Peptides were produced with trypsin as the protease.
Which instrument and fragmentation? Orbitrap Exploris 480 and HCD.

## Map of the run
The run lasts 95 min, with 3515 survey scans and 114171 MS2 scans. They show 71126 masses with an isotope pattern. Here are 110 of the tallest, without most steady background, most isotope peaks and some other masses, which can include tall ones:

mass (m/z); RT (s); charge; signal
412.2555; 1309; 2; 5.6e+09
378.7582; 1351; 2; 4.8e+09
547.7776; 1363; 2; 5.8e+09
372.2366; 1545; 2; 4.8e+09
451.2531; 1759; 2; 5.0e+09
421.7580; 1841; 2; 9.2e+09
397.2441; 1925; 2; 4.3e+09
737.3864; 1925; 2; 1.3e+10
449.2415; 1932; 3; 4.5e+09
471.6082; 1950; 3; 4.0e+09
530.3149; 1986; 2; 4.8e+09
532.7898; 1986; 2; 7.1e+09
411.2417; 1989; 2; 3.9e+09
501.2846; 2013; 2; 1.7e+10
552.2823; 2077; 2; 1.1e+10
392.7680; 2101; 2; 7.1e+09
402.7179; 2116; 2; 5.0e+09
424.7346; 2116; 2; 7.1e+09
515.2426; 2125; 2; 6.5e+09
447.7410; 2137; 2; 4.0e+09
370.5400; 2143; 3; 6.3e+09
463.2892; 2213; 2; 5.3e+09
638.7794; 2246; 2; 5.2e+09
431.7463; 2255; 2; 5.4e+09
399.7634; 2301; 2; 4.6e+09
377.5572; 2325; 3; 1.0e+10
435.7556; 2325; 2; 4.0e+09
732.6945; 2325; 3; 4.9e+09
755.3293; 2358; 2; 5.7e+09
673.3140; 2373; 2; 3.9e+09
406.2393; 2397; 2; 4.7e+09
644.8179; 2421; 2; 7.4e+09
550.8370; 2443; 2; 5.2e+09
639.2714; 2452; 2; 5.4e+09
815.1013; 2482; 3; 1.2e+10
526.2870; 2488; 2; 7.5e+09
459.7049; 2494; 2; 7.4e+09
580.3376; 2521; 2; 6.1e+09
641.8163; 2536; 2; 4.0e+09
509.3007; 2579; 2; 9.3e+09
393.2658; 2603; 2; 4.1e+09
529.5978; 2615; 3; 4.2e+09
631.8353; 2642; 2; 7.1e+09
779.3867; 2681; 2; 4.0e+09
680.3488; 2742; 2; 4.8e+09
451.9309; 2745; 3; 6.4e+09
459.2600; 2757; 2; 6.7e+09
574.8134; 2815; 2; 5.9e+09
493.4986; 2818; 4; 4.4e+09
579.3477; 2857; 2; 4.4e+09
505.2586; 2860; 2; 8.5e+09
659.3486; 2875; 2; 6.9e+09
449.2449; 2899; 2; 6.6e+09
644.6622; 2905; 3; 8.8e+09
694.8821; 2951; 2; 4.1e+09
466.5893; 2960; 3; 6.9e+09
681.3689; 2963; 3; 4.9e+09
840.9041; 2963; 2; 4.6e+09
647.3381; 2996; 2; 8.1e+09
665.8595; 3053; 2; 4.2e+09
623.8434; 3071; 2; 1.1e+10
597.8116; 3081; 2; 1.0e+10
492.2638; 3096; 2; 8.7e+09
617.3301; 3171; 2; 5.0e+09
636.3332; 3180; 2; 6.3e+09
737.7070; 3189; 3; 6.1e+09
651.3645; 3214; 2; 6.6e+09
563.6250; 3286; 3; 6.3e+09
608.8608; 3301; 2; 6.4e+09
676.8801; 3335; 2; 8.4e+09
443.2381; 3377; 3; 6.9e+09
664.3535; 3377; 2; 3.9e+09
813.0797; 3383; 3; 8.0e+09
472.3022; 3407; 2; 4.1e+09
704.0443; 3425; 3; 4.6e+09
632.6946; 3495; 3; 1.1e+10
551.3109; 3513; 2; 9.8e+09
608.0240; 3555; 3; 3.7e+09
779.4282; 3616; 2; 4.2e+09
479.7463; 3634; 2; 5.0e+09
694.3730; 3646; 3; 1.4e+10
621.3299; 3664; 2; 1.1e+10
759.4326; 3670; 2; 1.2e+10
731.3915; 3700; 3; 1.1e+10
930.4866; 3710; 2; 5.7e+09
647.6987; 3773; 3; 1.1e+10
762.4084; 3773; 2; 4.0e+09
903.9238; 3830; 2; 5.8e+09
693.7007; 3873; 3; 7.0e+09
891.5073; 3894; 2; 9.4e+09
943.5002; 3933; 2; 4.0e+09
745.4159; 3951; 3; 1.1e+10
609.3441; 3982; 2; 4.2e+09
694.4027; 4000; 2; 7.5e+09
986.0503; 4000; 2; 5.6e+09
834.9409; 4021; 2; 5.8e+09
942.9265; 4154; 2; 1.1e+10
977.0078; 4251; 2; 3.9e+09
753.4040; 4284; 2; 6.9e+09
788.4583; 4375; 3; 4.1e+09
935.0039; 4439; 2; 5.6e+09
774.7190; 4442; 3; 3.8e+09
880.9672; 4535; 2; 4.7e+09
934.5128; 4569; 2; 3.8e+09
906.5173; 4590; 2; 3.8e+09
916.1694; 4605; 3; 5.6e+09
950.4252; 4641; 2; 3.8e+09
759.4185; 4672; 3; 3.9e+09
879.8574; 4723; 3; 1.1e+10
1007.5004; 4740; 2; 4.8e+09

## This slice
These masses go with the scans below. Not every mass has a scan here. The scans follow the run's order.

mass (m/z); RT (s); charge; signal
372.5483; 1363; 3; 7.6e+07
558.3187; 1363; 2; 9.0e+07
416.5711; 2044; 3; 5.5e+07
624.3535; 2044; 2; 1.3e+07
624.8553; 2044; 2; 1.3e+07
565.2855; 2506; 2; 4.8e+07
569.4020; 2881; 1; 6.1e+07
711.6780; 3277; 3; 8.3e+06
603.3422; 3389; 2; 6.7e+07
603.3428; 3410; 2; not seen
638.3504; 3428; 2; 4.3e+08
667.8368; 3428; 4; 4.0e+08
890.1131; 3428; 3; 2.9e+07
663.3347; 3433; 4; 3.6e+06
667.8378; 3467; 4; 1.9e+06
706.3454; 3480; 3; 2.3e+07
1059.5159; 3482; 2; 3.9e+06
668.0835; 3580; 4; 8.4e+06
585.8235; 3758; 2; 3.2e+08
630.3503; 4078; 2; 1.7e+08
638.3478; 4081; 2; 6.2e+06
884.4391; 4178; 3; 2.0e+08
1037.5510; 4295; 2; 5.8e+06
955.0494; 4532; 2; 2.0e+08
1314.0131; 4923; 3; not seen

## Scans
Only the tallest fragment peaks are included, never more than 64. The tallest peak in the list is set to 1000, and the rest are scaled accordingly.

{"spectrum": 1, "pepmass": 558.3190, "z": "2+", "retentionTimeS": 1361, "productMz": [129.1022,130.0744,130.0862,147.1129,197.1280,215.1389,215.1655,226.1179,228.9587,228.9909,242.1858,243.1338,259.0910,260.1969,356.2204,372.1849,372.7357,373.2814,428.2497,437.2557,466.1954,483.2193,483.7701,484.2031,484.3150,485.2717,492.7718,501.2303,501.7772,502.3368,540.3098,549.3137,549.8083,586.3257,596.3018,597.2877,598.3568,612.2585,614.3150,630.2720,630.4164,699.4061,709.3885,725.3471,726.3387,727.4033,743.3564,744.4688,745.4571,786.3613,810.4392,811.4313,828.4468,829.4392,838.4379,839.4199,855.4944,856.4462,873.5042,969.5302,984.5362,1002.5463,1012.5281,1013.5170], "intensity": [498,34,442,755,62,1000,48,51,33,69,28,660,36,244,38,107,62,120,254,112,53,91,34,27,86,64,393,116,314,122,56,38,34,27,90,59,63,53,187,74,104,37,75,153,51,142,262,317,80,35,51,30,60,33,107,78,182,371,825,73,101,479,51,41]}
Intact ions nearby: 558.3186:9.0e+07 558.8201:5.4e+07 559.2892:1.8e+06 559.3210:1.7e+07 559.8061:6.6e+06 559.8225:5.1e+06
Assignments: none
Call: no confident match

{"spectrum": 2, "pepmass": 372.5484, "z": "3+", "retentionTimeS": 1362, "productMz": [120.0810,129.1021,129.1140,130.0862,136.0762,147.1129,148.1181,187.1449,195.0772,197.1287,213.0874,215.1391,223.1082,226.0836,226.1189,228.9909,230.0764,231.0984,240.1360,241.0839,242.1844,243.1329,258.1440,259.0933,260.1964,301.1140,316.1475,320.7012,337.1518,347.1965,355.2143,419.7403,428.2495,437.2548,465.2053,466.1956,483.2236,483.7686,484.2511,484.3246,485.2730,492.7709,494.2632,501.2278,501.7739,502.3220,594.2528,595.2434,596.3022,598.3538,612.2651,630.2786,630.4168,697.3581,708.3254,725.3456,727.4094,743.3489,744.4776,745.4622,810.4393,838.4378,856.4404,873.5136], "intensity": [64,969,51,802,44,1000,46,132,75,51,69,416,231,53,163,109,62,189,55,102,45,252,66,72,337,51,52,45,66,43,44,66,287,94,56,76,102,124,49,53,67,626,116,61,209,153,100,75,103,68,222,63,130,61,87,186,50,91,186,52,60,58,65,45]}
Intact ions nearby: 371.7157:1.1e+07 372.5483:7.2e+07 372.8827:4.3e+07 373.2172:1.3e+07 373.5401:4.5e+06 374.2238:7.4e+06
Assignments: none
Call: no peptide assigned

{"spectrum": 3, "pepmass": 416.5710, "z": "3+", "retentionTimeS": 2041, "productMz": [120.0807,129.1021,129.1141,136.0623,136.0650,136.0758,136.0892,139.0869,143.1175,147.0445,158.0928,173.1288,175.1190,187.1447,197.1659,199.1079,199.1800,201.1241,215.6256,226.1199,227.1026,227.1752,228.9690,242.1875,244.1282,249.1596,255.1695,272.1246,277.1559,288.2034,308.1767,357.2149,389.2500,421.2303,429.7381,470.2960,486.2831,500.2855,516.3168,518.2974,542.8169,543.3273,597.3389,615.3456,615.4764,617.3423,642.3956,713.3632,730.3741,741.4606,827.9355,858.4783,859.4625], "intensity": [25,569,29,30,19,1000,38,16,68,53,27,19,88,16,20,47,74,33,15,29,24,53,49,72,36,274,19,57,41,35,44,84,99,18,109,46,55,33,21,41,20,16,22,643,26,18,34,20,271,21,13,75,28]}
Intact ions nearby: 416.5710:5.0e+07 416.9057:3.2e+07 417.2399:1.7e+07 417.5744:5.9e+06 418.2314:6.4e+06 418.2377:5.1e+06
Assignments:
y(1) 175.1190
y(2) 288.2034
y(3) 389.2500
y(4) 518.2974
y(5) 615.3456
y(5)++ 308.1767
y(6) 730.3741
y(7) 858.4783
y(7)++ 429.7381
y(8)++ 486.2831
y(9)++ 542.8169
b(2) 277.1559
b(7) 859.4625
y(1)-NH3 158.0928
y(2)-NH3++ 136.0892
y(4)-H2O 500.2855
y(5)-H2O 597.3389
b(7)-H2O++ 421.2303
a(2) 249.1596
internal PE-CO 199.1079
internal LL-CO 199.1800
internal PE 227.1026
internal LL 227.1752
internal LK 242.1875
internal KD 244.1282
internal LKD 357.2149
internal LLKD 470.2960
imm R 129.1141
imm Y 136.0758
Call: YLLKDPETLR
Estimated confidence: 99%

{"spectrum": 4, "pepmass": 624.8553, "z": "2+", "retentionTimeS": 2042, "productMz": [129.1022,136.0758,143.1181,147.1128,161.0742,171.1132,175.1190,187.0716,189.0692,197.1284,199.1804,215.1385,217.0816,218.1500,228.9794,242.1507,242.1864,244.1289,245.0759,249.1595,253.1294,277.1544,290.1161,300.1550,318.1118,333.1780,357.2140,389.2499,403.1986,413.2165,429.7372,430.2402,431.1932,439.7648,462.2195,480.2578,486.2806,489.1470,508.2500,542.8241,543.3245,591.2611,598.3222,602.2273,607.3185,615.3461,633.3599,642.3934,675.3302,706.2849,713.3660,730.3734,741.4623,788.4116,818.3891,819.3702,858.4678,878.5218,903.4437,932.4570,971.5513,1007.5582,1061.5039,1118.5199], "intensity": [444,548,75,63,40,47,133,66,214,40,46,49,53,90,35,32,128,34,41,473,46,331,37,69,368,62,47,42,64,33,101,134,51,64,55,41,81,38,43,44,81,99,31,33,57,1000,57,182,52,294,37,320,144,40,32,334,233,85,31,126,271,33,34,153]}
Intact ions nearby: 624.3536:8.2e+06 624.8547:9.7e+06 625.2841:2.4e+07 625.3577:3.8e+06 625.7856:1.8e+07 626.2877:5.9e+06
Assignments:
y(1) 175.1190
y(3) 389.2499
y(5) 615.3461
y(6) 730.3734
y(7) 858.4678
y(7)++ 429.7372
y(8) 971.5513
y(8)++ 486.2806
y(9)++ 542.8241
b(2) 277.1544
b(5) 633.3599
y(5)-NH3 598.3222
a(2) 249.1595
internal TL-H2O 197.1284
internal TL 215.1385
internal LK 242.1864
internal KD 244.1289
internal LKD 357.2140
imm Y 136.0758
y(7)++ isotope 430.2402
y(9)++ isotope 543.3245
Call: YLLKDPETLR at M+1
Estimated confidence: 99%

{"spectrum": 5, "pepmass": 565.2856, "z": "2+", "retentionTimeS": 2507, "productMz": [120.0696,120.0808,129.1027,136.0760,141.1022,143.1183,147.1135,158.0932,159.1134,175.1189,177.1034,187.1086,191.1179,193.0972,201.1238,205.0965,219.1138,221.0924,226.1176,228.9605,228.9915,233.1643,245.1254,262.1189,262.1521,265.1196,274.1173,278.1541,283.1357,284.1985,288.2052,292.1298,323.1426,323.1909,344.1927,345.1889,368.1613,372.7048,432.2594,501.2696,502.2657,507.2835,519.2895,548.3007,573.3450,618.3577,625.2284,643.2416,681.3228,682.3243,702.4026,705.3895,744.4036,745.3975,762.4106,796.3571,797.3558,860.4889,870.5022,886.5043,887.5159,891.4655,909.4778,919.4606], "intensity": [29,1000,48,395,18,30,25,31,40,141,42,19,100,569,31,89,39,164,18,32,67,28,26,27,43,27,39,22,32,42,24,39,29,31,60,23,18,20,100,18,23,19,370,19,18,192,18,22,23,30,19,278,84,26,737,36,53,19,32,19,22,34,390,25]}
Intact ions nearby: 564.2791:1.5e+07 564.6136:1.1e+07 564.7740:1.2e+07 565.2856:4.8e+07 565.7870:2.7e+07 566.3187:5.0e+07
Assignments:
y(1) 175.1189
y(2) 262.1521
y(4) 432.2594
y(5) 519.2895
y(6) 618.3577
y(7) 705.3895
y(8) 762.4106
y(9) 909.4778
b(2) 221.0924
b(3) 368.1613
y(1)-NH3 158.0932
y(2)-NH3 245.1254
y(5)-NH3 502.2657
y(7)-H2O++ 344.1927
y(8)-H2O 744.4036
y(8)-H2O++ 372.7048
y(9)-H2O 891.4655
a(2) 193.0972
internal SV-CO 159.1134
internal FG-CO 177.1034
internal SV 187.1086
internal LS 201.1238
internal FG 205.0965
internal FGS-H2O 274.1173
internal FGS 292.1298
imm F 120.0808
imm Y 136.0760
Call: GYFGSVSGLSR
Estimated confidence: 99%

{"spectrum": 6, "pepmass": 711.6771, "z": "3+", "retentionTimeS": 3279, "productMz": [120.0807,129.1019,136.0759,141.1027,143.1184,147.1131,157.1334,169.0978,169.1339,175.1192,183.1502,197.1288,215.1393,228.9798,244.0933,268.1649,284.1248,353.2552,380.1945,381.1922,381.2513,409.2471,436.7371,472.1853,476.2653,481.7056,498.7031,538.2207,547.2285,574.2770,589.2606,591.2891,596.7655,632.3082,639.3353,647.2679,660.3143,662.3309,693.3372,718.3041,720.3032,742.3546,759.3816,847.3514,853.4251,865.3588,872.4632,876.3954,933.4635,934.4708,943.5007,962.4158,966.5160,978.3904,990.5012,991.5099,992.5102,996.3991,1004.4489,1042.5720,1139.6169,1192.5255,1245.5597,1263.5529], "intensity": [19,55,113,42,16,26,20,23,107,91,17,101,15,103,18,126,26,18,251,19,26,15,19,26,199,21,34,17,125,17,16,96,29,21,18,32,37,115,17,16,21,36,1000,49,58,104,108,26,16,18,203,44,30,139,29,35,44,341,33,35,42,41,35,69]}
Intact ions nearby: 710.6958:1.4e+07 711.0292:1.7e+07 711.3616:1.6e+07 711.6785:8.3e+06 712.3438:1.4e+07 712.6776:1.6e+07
Assignments:
y(1) 147.1131
y(3) 409.2471
y(5) 639.3353
y(7) 853.4251
y(8) 966.5160
b(4) 547.2285
b(5) 660.3143
b(7) 876.3954
b(8) 1004.4489
y(1)-H2O 129.1019
imm Y 136.0759
Call: RM[Oxidation]ENITDQYIDVTEYVK
Estimated confidence: 90%
Further peaks fit a co-eluting peptide: EGYKEEEMPVALPADGMIR (3+), giving y(1) 175.1192, y(4) 476.2653, y(5) 591.2891, y(6) 662.3309, y(7) 759.3816, b(7) 865.3588, y(8) 872.4632, y(9) 943.5007, b(8) 996.3991, y(10) 1042.5720, b(10) 1192.5255, b(11) 1263.5529

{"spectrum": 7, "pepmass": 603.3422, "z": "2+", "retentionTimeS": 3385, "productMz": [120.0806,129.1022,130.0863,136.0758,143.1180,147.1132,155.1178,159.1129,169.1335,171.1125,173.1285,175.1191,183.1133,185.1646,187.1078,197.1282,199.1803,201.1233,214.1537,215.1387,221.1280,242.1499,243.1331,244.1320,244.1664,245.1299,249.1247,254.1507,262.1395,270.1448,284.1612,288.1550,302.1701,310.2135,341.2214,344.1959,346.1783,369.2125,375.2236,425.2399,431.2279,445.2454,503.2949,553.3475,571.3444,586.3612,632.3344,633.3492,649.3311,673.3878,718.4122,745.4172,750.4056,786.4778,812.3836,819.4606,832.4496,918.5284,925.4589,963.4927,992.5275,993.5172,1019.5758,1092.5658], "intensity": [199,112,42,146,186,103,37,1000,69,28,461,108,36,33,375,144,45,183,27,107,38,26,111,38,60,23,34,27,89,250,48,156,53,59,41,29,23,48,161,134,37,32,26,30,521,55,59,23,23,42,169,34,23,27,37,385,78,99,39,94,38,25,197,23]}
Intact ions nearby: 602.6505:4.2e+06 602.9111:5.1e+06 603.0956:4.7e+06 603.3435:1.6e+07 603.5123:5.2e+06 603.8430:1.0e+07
Assignments:
y(1) 147.1132
y(2) 262.1395
y(3) 375.2236
y(5) 571.3444
y(6) 718.4122
y(7) 819.4606
y(8) 918.5284
y(9) 1019.5758
b(2) 187.1078
b(3) 288.1550
y(1)-H2O 129.1022
y(1)-NH3 130.0863
y(2)-H2O 244.1320
b(3)-H2O 270.1448
b(4)-H2O 369.2125
a(2) 159.1129
internal PV-CO 169.1335
internal VT-CO 173.1285
internal VT-H2O 183.1133
internal PV 197.1282
internal VT 201.1233
internal TF-CO 221.1280
internal FP 245.1299
internal TF 249.1247
internal TVT-H2O 284.1612
internal TVT 302.1701
internal PVL 310.2135
internal FPV 344.1959
internal TFP 346.1783
internal PVLD 425.2399
internal VTFP 445.2454
imm F 120.0806
Call: SVTVTFPVLDK
Estimated confidence: 99%

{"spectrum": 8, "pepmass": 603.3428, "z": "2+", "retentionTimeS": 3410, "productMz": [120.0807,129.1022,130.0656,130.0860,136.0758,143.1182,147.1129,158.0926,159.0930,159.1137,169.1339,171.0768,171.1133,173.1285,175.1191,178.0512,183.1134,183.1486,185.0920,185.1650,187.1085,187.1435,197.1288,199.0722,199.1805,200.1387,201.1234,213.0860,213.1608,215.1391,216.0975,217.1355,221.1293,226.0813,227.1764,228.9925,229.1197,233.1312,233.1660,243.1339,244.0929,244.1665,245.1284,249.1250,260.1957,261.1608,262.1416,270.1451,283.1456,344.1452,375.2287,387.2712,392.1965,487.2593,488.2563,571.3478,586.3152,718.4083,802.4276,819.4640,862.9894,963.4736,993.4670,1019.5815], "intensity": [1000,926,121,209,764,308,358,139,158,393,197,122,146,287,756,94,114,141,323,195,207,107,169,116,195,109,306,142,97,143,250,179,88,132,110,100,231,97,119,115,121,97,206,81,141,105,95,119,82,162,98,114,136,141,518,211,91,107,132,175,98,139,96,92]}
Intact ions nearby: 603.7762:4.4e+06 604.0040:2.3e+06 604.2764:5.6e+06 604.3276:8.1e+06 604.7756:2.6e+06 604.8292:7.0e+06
Same precursor as scan 7 and at about the same time. Shared peaks include that scan's b(2), y(1), y(2), y(3), y(5), y(6), y(7) and y(9).
Assignments:
y(1) 147.1129
y(2) 262.1416
y(3) 375.2287
y(5) 571.3478
y(6) 718.4083
y(7) 819.4640
y(9) 1019.5815
b(2) 187.1085
y(1)-H2O 129.1022
y(1)-NH3 130.0860
b(3)-H2O 270.1451
a(2) 159.1137
imm F 120.0807
Call: SVTVTFPVLDK
Estimated confidence: 99%

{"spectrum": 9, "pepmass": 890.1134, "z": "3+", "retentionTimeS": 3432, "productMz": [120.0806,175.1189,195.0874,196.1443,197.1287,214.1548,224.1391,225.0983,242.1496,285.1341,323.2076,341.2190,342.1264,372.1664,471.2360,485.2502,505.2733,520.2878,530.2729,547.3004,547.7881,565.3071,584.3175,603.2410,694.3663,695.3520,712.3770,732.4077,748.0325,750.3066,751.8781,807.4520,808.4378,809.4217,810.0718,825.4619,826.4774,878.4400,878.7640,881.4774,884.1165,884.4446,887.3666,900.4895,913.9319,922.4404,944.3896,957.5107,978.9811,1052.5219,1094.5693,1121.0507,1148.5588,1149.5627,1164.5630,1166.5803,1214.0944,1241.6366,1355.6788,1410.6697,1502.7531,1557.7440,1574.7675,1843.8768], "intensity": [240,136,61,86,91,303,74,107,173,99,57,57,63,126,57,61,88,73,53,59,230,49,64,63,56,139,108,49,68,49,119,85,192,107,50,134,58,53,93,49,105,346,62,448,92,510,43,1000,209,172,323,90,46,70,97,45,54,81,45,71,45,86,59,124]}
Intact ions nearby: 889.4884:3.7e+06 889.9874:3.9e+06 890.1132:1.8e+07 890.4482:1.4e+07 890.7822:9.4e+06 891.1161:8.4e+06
Assignments:
y(1) 175.1189
y(5) 505.2733
y(9) 900.4895
y(10) 957.5107
y(11) 1094.5693
y(11)++ 547.7881
y(12) 1241.6366
y(13) 1355.6788
y(14) 1502.7531
y(14)++ 751.8781
y(17) 1843.8768
y(17)++ 922.4404
y(18)++ 978.9811
y(19)++ 1052.5219
y(20)++ 1121.0507
y(21)++ 1164.5630
y(22)++ 1214.0944
b(2) 242.1496
b(3) 341.2190
b(5) 565.3071
b(6) 712.3770
b(7) 825.4619
b(10) 1166.5803
b(13) 1574.7675
y(17)-NH3++ 913.9319
b(2)-H2O 224.1391
b(3)-H2O 323.2076
b(5)-H2O 547.3004
b(6)-H2O 694.3663
b(6)-NH3 695.3520
b(7)-H2O 807.4520
b(7)-NH3 808.4378
b(10)-NH3 1149.5627
b(12)-NH3 1410.6697
b(13)-NH3 1557.7440
a(2) 214.1548
p-H2O+++ 884.1165
p-NH3+++ 884.4446
internal HG 195.0874
internal SH 225.0983
internal HF 285.1341
internal PED 342.1264
internal SHF 372.1664
internal VSHF 471.2360
internal SHFL 485.2502
internal PEDFN 603.2410
internal PEDFNF 750.3066
imm F 120.0806
Call: QIVSHFLPEDFNFHGPANISSGVR
Estimated confidence: 99%

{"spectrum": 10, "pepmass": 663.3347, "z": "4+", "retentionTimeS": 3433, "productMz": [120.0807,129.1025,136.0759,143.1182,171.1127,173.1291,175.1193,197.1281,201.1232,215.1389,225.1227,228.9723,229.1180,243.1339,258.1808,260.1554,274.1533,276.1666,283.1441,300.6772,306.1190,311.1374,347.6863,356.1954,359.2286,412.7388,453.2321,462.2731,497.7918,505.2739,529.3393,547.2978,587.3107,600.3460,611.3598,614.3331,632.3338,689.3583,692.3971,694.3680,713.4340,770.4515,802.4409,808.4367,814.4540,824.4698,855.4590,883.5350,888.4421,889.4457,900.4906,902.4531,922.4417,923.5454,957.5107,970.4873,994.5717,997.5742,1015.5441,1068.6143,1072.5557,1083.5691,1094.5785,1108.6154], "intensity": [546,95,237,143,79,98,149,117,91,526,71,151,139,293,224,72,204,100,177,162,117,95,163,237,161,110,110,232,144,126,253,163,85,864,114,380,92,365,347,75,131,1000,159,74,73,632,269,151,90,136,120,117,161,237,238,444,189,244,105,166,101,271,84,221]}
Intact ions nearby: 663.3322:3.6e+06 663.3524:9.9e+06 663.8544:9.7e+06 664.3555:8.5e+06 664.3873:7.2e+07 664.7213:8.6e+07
Assignments:
y(1) 175.1193
y(5) 505.2739
y(9) 900.4906
y(10) 957.5107
y(11) 1094.5785
y(17)++ 922.4417
b(5) 547.2978
b(5)++ 274.1533
b(6) 694.3680
b(6)++ 347.6863
y(6)-H2O 600.3460
y(6)-H2O++ 300.6772
b(2)-NH3 225.1227
b(9)-H2O 1015.5441
imm F 120.0807
Call: QIVS[Dehydrated]HFLPEDFNFHGPANISSGVR
Estimated confidence: 30%

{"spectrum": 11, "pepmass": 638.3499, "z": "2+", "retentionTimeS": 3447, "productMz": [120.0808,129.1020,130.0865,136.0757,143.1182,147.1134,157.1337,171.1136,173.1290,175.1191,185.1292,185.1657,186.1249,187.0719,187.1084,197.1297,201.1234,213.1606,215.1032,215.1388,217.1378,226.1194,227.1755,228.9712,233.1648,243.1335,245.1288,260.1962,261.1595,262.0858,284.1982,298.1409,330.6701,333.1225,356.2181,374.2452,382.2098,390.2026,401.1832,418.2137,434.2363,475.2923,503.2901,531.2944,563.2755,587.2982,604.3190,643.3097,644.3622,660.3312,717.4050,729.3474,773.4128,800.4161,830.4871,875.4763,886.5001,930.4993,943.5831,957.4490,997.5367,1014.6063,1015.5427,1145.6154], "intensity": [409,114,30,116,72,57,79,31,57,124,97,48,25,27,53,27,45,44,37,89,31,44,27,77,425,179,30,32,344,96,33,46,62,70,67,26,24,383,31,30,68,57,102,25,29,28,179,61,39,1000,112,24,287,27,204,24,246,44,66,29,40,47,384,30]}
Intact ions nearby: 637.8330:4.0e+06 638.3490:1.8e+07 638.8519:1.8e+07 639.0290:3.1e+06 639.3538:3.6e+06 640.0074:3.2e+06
Assignments:
y(1) 175.1191
y(5) 604.3190
y(6) 717.4050
y(7) 830.4871
y(9) 1014.6063
b(3) 262.0858
b(4) 333.1225
y(5)-NH3 587.2982
b(5)-CH4SO 382.2098
imm F 120.0808
Call: GGM[Oxidation]AILLPFANR
Estimated confidence: 50%
Not ruled out: GGM[Oxidation]AILIPFANR, 50%
The I/L forms fit the peaks equally well.

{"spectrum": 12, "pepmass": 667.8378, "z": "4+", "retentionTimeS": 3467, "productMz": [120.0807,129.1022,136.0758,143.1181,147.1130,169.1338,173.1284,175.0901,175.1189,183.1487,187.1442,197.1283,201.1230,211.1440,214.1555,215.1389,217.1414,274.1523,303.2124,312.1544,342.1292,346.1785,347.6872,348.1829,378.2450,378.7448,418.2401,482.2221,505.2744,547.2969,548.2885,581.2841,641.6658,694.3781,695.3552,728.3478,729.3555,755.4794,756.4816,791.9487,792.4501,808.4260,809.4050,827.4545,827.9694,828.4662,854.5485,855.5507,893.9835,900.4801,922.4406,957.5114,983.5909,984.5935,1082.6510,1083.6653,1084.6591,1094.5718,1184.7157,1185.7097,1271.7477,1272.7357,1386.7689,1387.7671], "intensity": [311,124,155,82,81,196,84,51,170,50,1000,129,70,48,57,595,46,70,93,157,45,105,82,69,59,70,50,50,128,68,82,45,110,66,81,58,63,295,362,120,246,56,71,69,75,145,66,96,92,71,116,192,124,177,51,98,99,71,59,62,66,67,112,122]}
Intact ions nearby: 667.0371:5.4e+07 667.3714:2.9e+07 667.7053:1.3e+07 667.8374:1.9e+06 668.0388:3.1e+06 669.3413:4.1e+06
The same neutral mass as scan 9, at another charge. The peaks in common include that scan's y(1), y(5), y(9), y(10), y(11) and y(17)++.
Assignments:
y(1) 175.1189
y(4) 418.2401
y(5) 505.2744
y(9) 900.4801
y(10) 957.5114
y(11) 1094.5718
y(17)++ 922.4406
b(5)-H2O 547.2969
b(5)-NH3 548.2885
b(5)-H2O++ 274.1523
b(6)-NH3 695.3552
b(6)-H2O++ 347.6872
b(6)-NH3++ 348.1829
b(7)-NH3 808.4260
a(2) 214.1555
internal PED 342.1292
imm F 120.0807
Call: QIVSHFLPEDFNFHGPANISSGVR
Estimated confidence: 90%
Further peaks fit a co-eluting peptide: TLMAPVDSTVEVPIIEKR (3+), giving b(2) 215.1389, y(2) 303.2124, b(3) 346.1785, y(6) 755.4794, y(7) 854.5485, y(8) 983.5909, y(9) 1082.6510

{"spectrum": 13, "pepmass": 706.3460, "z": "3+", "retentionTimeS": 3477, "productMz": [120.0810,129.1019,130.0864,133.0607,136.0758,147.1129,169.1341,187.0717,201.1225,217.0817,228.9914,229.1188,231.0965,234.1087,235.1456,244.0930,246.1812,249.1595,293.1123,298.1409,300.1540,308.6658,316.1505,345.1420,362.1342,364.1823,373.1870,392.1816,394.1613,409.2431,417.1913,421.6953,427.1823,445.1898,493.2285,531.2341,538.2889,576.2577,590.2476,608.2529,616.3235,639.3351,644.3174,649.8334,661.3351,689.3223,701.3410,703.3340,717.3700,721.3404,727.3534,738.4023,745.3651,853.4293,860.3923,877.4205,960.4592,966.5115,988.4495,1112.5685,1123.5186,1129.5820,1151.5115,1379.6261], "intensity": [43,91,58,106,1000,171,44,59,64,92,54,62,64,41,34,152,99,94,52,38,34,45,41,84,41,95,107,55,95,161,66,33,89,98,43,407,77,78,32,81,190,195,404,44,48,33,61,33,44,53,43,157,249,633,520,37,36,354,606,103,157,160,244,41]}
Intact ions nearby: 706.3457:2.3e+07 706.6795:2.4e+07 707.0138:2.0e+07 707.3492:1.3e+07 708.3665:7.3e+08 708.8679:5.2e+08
Relative to scan 6, this peptide measures about 15.99 Da lighter. Recurring here: that scan's y(1), y(3), y(5), y(7) and y(8). Moved by the same mass: that scan's b(4) to 531.2341, b(5) to 644.3174, b(7) to 860.3923, b(8) to 988.4495.
Assignments:
y(1) 147.1129
y(2) 246.1812
y(3) 409.2431
y(4) 538.2889
y(5) 639.3351
y(6) 738.4023
y(7) 853.4293
y(8) 966.5115
y(9) 1129.5820
b(3) 417.1913
b(4) 531.2341
b(5) 644.3174
b(6) 745.3651
b(6)++ 373.1870
b(7) 860.3923
b(8) 988.4495
b(9) 1151.5115
b(9)++ 576.2577
b(11) 1379.6261
y(1)-H2O 129.1019
y(1)-NH3 130.0864
b(6)-H2O 727.3534
b(6)-H2O++ 364.1823
b(7)-H2O++ 421.6953
a(5) 616.3235
a(6) 717.3700
a(8) 960.4592
a(9) 1123.5186
internal VT 201.1225
internal TD 217.0817
internal ID 229.1188
internal TE 231.0965
internal EN 244.0930
internal EY 293.1123
internal DVT-H2O 298.1409
internal DVT 316.1505
internal TDQ 345.1420
internal YID 392.1816
internal TEY 394.1613
internal DVTE 445.1898
internal VTEY 493.2285
imm Y 136.0758
Call: RMENITDQYIDVTEYVK
Estimated confidence: 99%

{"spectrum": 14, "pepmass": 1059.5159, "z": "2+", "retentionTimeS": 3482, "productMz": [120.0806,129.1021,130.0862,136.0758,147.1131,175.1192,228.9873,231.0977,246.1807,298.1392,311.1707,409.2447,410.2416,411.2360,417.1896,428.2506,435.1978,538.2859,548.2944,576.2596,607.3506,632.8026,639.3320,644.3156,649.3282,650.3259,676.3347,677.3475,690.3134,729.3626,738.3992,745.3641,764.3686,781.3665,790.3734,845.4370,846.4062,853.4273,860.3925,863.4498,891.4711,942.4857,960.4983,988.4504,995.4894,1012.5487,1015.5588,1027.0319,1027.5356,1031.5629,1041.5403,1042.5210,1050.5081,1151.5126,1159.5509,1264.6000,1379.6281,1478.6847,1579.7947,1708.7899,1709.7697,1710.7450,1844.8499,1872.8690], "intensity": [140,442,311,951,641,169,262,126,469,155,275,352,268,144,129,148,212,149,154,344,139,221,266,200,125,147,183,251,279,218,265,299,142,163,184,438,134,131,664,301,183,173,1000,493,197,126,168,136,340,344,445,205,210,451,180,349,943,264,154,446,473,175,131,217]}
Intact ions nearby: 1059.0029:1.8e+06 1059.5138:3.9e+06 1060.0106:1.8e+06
Assignments:
y(1) 147.1131
y(2) 246.1807
y(3) 409.2447
y(4) 538.2859
y(5) 639.3320
y(6) 738.3992
y(7) 853.4273
b(3) 417.1896
b(5) 644.3156
b(6) 745.3641
b(7) 860.3925
b(8) 988.4504
b(9) 1151.5126
b(9)++ 576.2596
b(10) 1264.6000
b(10)++ 632.8026
b(11) 1379.6281
b(11)++ 690.3134
b(12) 1478.6847
b(13)++ 790.3734
b(14) 1708.7899
y(1)-H2O 129.1021
y(1)-NH3 130.0862
b(13)-H2O++ 781.3665
p-NH3++ 1050.5081
internal TE 231.0977
imm Y 136.0758
Call: RMENITDQYIDVTEYVK at M+1
Estimated confidence: 99%

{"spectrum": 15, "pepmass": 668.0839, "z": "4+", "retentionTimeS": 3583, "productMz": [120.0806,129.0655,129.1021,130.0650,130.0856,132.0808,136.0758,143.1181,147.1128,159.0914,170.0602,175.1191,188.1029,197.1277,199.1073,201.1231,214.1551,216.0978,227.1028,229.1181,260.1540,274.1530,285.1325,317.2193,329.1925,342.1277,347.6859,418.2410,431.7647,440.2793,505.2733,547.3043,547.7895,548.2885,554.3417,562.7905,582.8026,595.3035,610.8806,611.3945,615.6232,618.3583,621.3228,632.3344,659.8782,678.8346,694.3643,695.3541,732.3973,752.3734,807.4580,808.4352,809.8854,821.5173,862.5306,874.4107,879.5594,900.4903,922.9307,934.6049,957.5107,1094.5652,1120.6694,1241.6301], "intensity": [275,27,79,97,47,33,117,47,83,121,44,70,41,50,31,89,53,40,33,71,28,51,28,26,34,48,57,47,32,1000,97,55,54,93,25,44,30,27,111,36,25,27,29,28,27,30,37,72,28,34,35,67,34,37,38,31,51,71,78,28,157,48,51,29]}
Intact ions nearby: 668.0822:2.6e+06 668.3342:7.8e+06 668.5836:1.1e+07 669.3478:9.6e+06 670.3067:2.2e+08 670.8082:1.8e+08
Against scan 12, this peptide measures about 0.98 Da heavier. Shared peaks include that scan's y(1), y(4), y(5), y(9), y(10) and y(11). Moved by the same mass, divided by the ion's charge: that scan's y(17)++ to 922.9307.
Assignments:
y(1) 175.1191
y(4) 418.2410
y(5) 505.2733
y(6) 618.3583
y(7) 732.3973
y(9) 900.4903
y(10) 957.5107
y(11) 1094.5652
y(11)++ 547.7895
y(12) 1241.6301
y(12)++ 621.3228
y(13)++ 678.8346
y(14)++ 752.3734
y(15)++ 809.8854
y(16)++ 874.4107
y(17)++ 922.9307
y(17)+++ 615.6232
b(5)-H2O 547.3043
b(5)-NH3 548.2885
b(5)-H2O++ 274.1530
b(6)-H2O 694.3643
b(6)-NH3 695.3541
b(6)-H2O++ 347.6859
b(7)-H2O 807.4580
b(7)-NH3 808.4352
a(2) 214.1551
internal PED 342.1277
imm F 120.0806
Call: QIVSHFLPEDFN[Deamidated]FHGPANISSGVR
Estimated confidence: 99%

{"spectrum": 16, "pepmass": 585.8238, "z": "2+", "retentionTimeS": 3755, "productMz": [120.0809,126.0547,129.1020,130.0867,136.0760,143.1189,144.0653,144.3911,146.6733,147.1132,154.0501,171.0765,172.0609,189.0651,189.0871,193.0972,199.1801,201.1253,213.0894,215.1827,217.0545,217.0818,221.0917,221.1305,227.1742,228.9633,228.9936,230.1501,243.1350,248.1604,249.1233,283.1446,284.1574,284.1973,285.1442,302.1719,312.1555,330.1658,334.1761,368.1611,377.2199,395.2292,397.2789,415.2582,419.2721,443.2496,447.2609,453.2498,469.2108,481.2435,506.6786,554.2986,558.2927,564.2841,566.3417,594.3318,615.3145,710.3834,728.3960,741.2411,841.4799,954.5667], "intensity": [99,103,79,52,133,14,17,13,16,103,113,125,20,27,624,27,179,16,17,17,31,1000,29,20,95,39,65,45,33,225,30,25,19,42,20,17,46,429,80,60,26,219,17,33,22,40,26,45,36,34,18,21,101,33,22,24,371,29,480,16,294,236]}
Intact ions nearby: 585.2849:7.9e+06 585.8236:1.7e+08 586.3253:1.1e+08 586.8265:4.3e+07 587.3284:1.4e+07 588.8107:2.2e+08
Assignments:
y(1) 147.1132
y(2) 248.1604
y(3) 395.2292
y(4) 558.2927
y(5) 615.3145
y(6) 728.3960
y(7) 841.4799
y(8) 954.5667
b(2) 217.0818
b(3) 330.1658
b(4) 443.2496
y(1)-H2O 129.1020
y(1)-NH3 130.0867
y(2)-H2O 230.1501
y(3)-H2O 377.2199
y(6)-H2O 710.3834
b(3)-H2O 312.1555
a(2) 189.0871
a(3) 302.1719
a(4) 415.2582
internal GY-CO 193.0972
internal LL-CO 199.1801
internal GY 221.0917
internal FT-CO 221.1305
internal LL 227.1742
internal EL 243.1350
internal FT 249.1233
internal LLG 284.1973
internal LGY 334.1761
internal GYF 368.1611
internal LLLG 397.2789
internal LLGY 447.2609
internal GYFT 469.2108
internal LGYF 481.2435
imm F 120.0809
imm Y 136.0760
Call: SELLLGYFTK
Estimated confidence: 99%

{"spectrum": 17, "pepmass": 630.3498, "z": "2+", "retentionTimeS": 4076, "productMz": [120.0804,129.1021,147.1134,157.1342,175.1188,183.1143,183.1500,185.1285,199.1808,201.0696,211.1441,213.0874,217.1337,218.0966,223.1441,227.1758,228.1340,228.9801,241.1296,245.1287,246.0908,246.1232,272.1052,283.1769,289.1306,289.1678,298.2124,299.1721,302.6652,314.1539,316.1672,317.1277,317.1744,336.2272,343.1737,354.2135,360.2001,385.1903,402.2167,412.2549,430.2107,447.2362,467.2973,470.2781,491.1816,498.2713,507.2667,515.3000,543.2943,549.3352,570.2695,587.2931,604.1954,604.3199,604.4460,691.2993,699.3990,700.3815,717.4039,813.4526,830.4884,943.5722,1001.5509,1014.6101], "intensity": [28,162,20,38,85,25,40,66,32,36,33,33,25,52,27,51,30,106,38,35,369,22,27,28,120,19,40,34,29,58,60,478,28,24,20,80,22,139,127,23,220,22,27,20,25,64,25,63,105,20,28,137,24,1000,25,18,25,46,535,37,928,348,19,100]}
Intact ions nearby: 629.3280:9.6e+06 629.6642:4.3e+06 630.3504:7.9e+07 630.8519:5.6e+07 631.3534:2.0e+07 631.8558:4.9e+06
Assignments:
y(1) 175.1188
y(3) 360.2001
y(4) 507.2667
y(5) 604.3199
y(6) 717.4039
y(7) 830.4884
y(8) 943.5722
y(9) 1014.6101
b(3) 246.0908
b(4) 317.1277
b(5) 430.2107
b(6) 543.2943
y(3)-NH3 343.1737
y(5)-NH3 587.2931
y(6)-NH3 700.3815
a(3) 218.0966
a(4) 289.1306
a(5) 402.2167
a(6) 515.3000
internal AI-CO 157.1342
internal LP-CO 183.1500
internal AI 185.1285
internal IL-CO 199.1808
internal LP 211.1441
internal PF-CO 217.1337
internal IL 227.1758
internal PF 245.1287
internal AIL 298.2124
internal MAI 316.1672
imm F 120.0804
Call: GGMAILLPFANR
Estimated confidence: 50%
Not ruled out: GGMAILIPFANR, 50%
The I/L forms fit the peaks equally well.

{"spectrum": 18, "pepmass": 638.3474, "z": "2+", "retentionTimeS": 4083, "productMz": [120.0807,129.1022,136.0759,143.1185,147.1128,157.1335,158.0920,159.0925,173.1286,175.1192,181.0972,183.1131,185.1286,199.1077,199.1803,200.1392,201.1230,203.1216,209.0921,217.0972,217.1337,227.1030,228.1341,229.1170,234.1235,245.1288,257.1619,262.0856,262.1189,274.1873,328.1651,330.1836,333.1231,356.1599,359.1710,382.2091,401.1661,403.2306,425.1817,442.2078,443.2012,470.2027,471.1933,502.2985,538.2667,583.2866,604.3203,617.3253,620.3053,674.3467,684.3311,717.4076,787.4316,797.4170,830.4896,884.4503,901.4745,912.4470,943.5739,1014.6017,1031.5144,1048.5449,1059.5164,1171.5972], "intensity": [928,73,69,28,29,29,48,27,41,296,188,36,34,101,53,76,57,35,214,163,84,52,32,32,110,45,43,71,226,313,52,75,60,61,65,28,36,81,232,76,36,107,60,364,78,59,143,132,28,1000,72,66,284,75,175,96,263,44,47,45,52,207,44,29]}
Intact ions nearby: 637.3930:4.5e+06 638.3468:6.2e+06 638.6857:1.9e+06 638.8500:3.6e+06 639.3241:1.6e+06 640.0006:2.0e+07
Assignments:
y(1) 175.1192
y(5) 604.3203
y(6) 717.4076
y(7) 830.4896
y(8) 943.5739
y(9) 1014.6017
b(3) 262.0856
b(4) 333.1231
y(1)-NH3 158.0920
b(5)-CH4SO 382.2091
imm F 120.0807
Call: GGM[Oxidation]AILLPFANR
Estimated confidence: 50%
Not ruled out: GGM[Oxidation]AILIPFANR, 50%
The I/L forms fit the peaks equally well.

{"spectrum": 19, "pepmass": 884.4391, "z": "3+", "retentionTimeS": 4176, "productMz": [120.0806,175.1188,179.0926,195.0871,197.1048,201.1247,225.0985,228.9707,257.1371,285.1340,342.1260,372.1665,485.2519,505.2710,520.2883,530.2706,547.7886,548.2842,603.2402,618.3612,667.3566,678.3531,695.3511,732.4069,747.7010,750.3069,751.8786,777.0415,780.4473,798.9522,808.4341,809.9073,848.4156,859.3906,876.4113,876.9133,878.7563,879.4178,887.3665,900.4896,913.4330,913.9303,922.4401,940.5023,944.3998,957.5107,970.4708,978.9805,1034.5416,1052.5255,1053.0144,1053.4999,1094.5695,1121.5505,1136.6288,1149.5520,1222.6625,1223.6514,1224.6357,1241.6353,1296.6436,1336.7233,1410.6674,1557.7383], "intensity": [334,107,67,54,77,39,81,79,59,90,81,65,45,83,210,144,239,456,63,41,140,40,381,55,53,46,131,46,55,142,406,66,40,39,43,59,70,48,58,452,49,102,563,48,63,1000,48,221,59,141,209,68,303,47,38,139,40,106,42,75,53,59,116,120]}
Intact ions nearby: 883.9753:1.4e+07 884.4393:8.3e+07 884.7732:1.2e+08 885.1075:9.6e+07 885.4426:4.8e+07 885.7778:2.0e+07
Against scan 9, the neutral mass is about 17.02 Da lighter. The peaks in common include scan 9's y(10), y(11), y(11)++, y(12), y(14)++, y(17)++, y(18)++ and y(19)++. Moved by the same mass: that scan's b(5) to 548.2842, b(6) to 695.3511, b(7) to 808.4341, b(10) to 1149.5520, b(13) to 1557.7383.
Assignments:
y(1) 175.1188
y(5) 505.2710
y(6) 618.3612
y(7) 732.4069
y(9) 900.4896
y(10) 957.5107
y(11) 1094.5695
y(11)++ 547.7886
y(12) 1241.6353
y(14)++ 751.8786
y(17)++ 922.4401
y(18)++ 978.9805
y(19)++ 1052.5255
b(5) 548.2842
b(6) 695.3511
b(7) 808.4341
b(10) 1149.5520
b(12) 1410.6674
b(13) 1557.7383
b(15)++ 876.4113
y(17)-H2O++ 913.4330
y(17)-NH3++ 913.9303
y(18)-NH3++ 970.4708
b(5)-H2O 530.2706
a(5) 520.2883
a(6) 667.3566
p-NH3+++ 878.7563
internal HG 195.0871
internal SH-CO 197.1048
internal IS 201.1247
internal SH 225.0985
internal HF 285.1340
internal SHF 372.1665
internal SHFL 485.2519
internal PEDFN 603.2402
internal PEDFNF 750.3069
imm F 120.0806
b(15)++ isotope 876.9133
Call: [Gln->pyro-Glu]-QIVSHFLPEDFNFHGPANISSGVR
Estimated confidence: 99%

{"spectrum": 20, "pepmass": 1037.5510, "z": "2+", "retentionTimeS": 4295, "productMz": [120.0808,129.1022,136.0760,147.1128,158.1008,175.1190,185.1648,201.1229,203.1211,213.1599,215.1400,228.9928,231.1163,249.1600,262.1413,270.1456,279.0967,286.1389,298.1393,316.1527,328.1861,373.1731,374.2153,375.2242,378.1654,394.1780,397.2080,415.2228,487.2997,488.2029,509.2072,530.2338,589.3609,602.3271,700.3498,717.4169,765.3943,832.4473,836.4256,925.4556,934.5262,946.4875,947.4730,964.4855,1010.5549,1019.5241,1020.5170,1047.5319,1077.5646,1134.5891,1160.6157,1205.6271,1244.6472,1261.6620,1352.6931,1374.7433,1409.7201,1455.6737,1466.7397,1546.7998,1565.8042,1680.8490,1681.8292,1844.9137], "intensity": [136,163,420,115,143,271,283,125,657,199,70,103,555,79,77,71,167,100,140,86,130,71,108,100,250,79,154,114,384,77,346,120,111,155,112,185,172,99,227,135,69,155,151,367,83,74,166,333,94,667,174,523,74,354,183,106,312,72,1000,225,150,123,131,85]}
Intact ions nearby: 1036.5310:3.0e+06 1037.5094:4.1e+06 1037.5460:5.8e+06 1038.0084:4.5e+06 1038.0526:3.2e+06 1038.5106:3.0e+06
Assignments:
y(1) 147.1128
y(2) 262.1413
y(3) 375.2242
y(5) 589.3609
y(7) 717.4169
y(8) 832.4473
y(9) 946.4875
y(10) 1047.5319
y(11) 1160.6157
y(12) 1261.6620
y(13) 1374.7433
y(15) 1546.7998
b(2) 213.1599
b(3) 328.1861
b(4) 415.2228
b(7) 700.3498
y(1)-H2O 129.1022
y(12)-NH3 1244.6472
y(15)-NH3++ 765.3943
y(18)-NH3 1844.9137
b(4)-H2O 397.2080
a(2) 185.1648
internal LGD 286.1389
internal DSL-H2O 298.1393
internal DSL 316.1527
internal DSLG 373.1731
Call: LVDSLGDITITNDGATILDK
Estimated confidence: 50%
Not ruled out: LVDSLGDITITNDGATLLDK, 50%
The I/L forms fit the peaks equally well.

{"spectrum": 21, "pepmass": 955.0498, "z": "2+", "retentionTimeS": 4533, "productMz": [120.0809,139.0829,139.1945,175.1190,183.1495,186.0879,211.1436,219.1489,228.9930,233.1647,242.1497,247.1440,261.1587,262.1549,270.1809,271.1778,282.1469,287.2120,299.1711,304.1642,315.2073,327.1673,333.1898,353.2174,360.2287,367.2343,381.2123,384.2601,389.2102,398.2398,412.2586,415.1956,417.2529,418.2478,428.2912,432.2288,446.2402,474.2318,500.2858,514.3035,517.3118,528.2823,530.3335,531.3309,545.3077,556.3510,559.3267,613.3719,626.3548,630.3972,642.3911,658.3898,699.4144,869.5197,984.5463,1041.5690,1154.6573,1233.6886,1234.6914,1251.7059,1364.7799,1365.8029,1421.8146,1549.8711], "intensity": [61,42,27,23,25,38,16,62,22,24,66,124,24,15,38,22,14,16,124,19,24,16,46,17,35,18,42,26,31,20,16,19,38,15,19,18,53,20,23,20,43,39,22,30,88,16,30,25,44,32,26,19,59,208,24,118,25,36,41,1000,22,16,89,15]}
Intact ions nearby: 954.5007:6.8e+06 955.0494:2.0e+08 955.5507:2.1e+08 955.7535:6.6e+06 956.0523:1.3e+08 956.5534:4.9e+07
Assignments:
y(1) 175.1190
y(3) 333.1898
y(6) 642.3911
y(7) 699.4144
y(9) 869.5197
y(10) 984.5463
y(11) 1041.5690
y(12) 1154.6573
y(13) 1251.7059
y(13)++ 626.3548
y(15) 1421.8146
y(16) 1549.8711
b(2) 247.1440
b(3) 360.2287
b(5) 545.3077
b(6) 658.3898
y(13)-H2O 1233.6886
b(5)-NH3 528.2823
a(2) 219.1489
a(5) 517.3118
a(6) 630.3972
internal IP-CO 183.1495
internal QG 186.0879
internal IP 211.1436
internal FL-CO 233.1647
internal LQ 242.1497
internal FL 261.1587
internal LQG 299.1711
internal GPLV 367.2343
internal LQGI 412.2586
internal FLQG 446.2402
imm F 120.0809
y(13)-H2O isotope 1234.6914
Call: VFLQGIPIGDGLGPLVASR
Estimated confidence: 99%

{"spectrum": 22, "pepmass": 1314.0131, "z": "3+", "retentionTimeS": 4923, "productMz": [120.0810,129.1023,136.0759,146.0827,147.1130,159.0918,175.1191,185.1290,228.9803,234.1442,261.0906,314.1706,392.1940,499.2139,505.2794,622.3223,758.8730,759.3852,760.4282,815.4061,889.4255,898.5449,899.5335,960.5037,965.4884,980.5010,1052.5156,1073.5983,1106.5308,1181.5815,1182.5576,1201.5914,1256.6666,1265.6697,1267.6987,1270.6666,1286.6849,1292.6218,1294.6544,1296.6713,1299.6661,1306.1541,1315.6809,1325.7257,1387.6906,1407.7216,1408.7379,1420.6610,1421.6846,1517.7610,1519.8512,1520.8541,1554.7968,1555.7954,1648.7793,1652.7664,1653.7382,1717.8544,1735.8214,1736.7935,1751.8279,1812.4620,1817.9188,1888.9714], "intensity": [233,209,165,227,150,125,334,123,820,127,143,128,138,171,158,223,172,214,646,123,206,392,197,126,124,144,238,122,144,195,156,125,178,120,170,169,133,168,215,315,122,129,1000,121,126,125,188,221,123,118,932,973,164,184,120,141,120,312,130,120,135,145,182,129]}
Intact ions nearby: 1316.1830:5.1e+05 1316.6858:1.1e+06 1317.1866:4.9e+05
Assignments:
y(1) 147.1130
y(2) 234.1442
y(8) 898.5449
y(12) 1325.7257
y(14) 1519.8512
y(14)++ 760.4282
b(8) 980.5010
b(10) 1256.6666
b(11) 1387.6906
b(12)++ 758.8730
y(1)-H2O 129.1023
y(20)-H2O++ 1073.5983
b(33)-NH3++ 1888.9714
internal VDV 314.1706
internal PPGQEI 622.3223
imm F 120.0810
imm Y 136.0759
y(14) isotope 1520.8541
Call: AFIDEIKYYLMEMEVDVAFLPPGQEIPQLINVSK
Estimated confidence: 90%

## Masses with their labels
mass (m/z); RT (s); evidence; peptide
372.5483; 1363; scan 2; unlabelled
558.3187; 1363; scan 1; unlabelled
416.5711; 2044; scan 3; YLLKDPETLR
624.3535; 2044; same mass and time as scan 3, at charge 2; YLLKDPETLR
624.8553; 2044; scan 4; YLLKDPETLR at M+1
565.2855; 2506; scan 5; GYFGSVSGLSR
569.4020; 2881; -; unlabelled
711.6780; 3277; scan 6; RM[Oxidation]ENITDQYIDVTEYVK
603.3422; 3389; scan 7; SVTVTFPVLDK
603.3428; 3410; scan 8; SVTVTFPVLDK
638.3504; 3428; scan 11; GGM[Oxidation]AILLPFANR (I or L uncertain)
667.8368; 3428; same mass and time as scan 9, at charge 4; QIVSHFLPEDFNFHGPANISSGVR
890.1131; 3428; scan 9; QIVSHFLPEDFNFHGPANISSGVR
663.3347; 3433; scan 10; QIVS[Dehydrated]HFLPEDFNFHGPANISSGVR (only a guess)
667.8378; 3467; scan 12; QIVSHFLPEDFNFHGPANISSGVR
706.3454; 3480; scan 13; RMENITDQYIDVTEYVK
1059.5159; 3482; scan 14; RMENITDQYIDVTEYVK at M+1
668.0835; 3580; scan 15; QIVSHFLPEDFN[Deamidated]FHGPANISSGVR
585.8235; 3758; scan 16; SELLLGYFTK
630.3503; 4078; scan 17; GGMAILLPFANR (I or L uncertain)
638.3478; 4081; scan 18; GGM[Oxidation]AILLPFANR (I or L uncertain)
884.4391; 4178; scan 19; [Gln->pyro-Glu]-QIVSHFLPEDFNFHGPANISSGVR
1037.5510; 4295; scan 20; LVDSLGDITITNDGATILDK (I or L uncertain)
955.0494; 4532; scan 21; VFLQGIPIGDGLGPLVASR
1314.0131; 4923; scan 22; AFIDEIKYYLMEMEVDVAFLPPGQEIPQLINVSK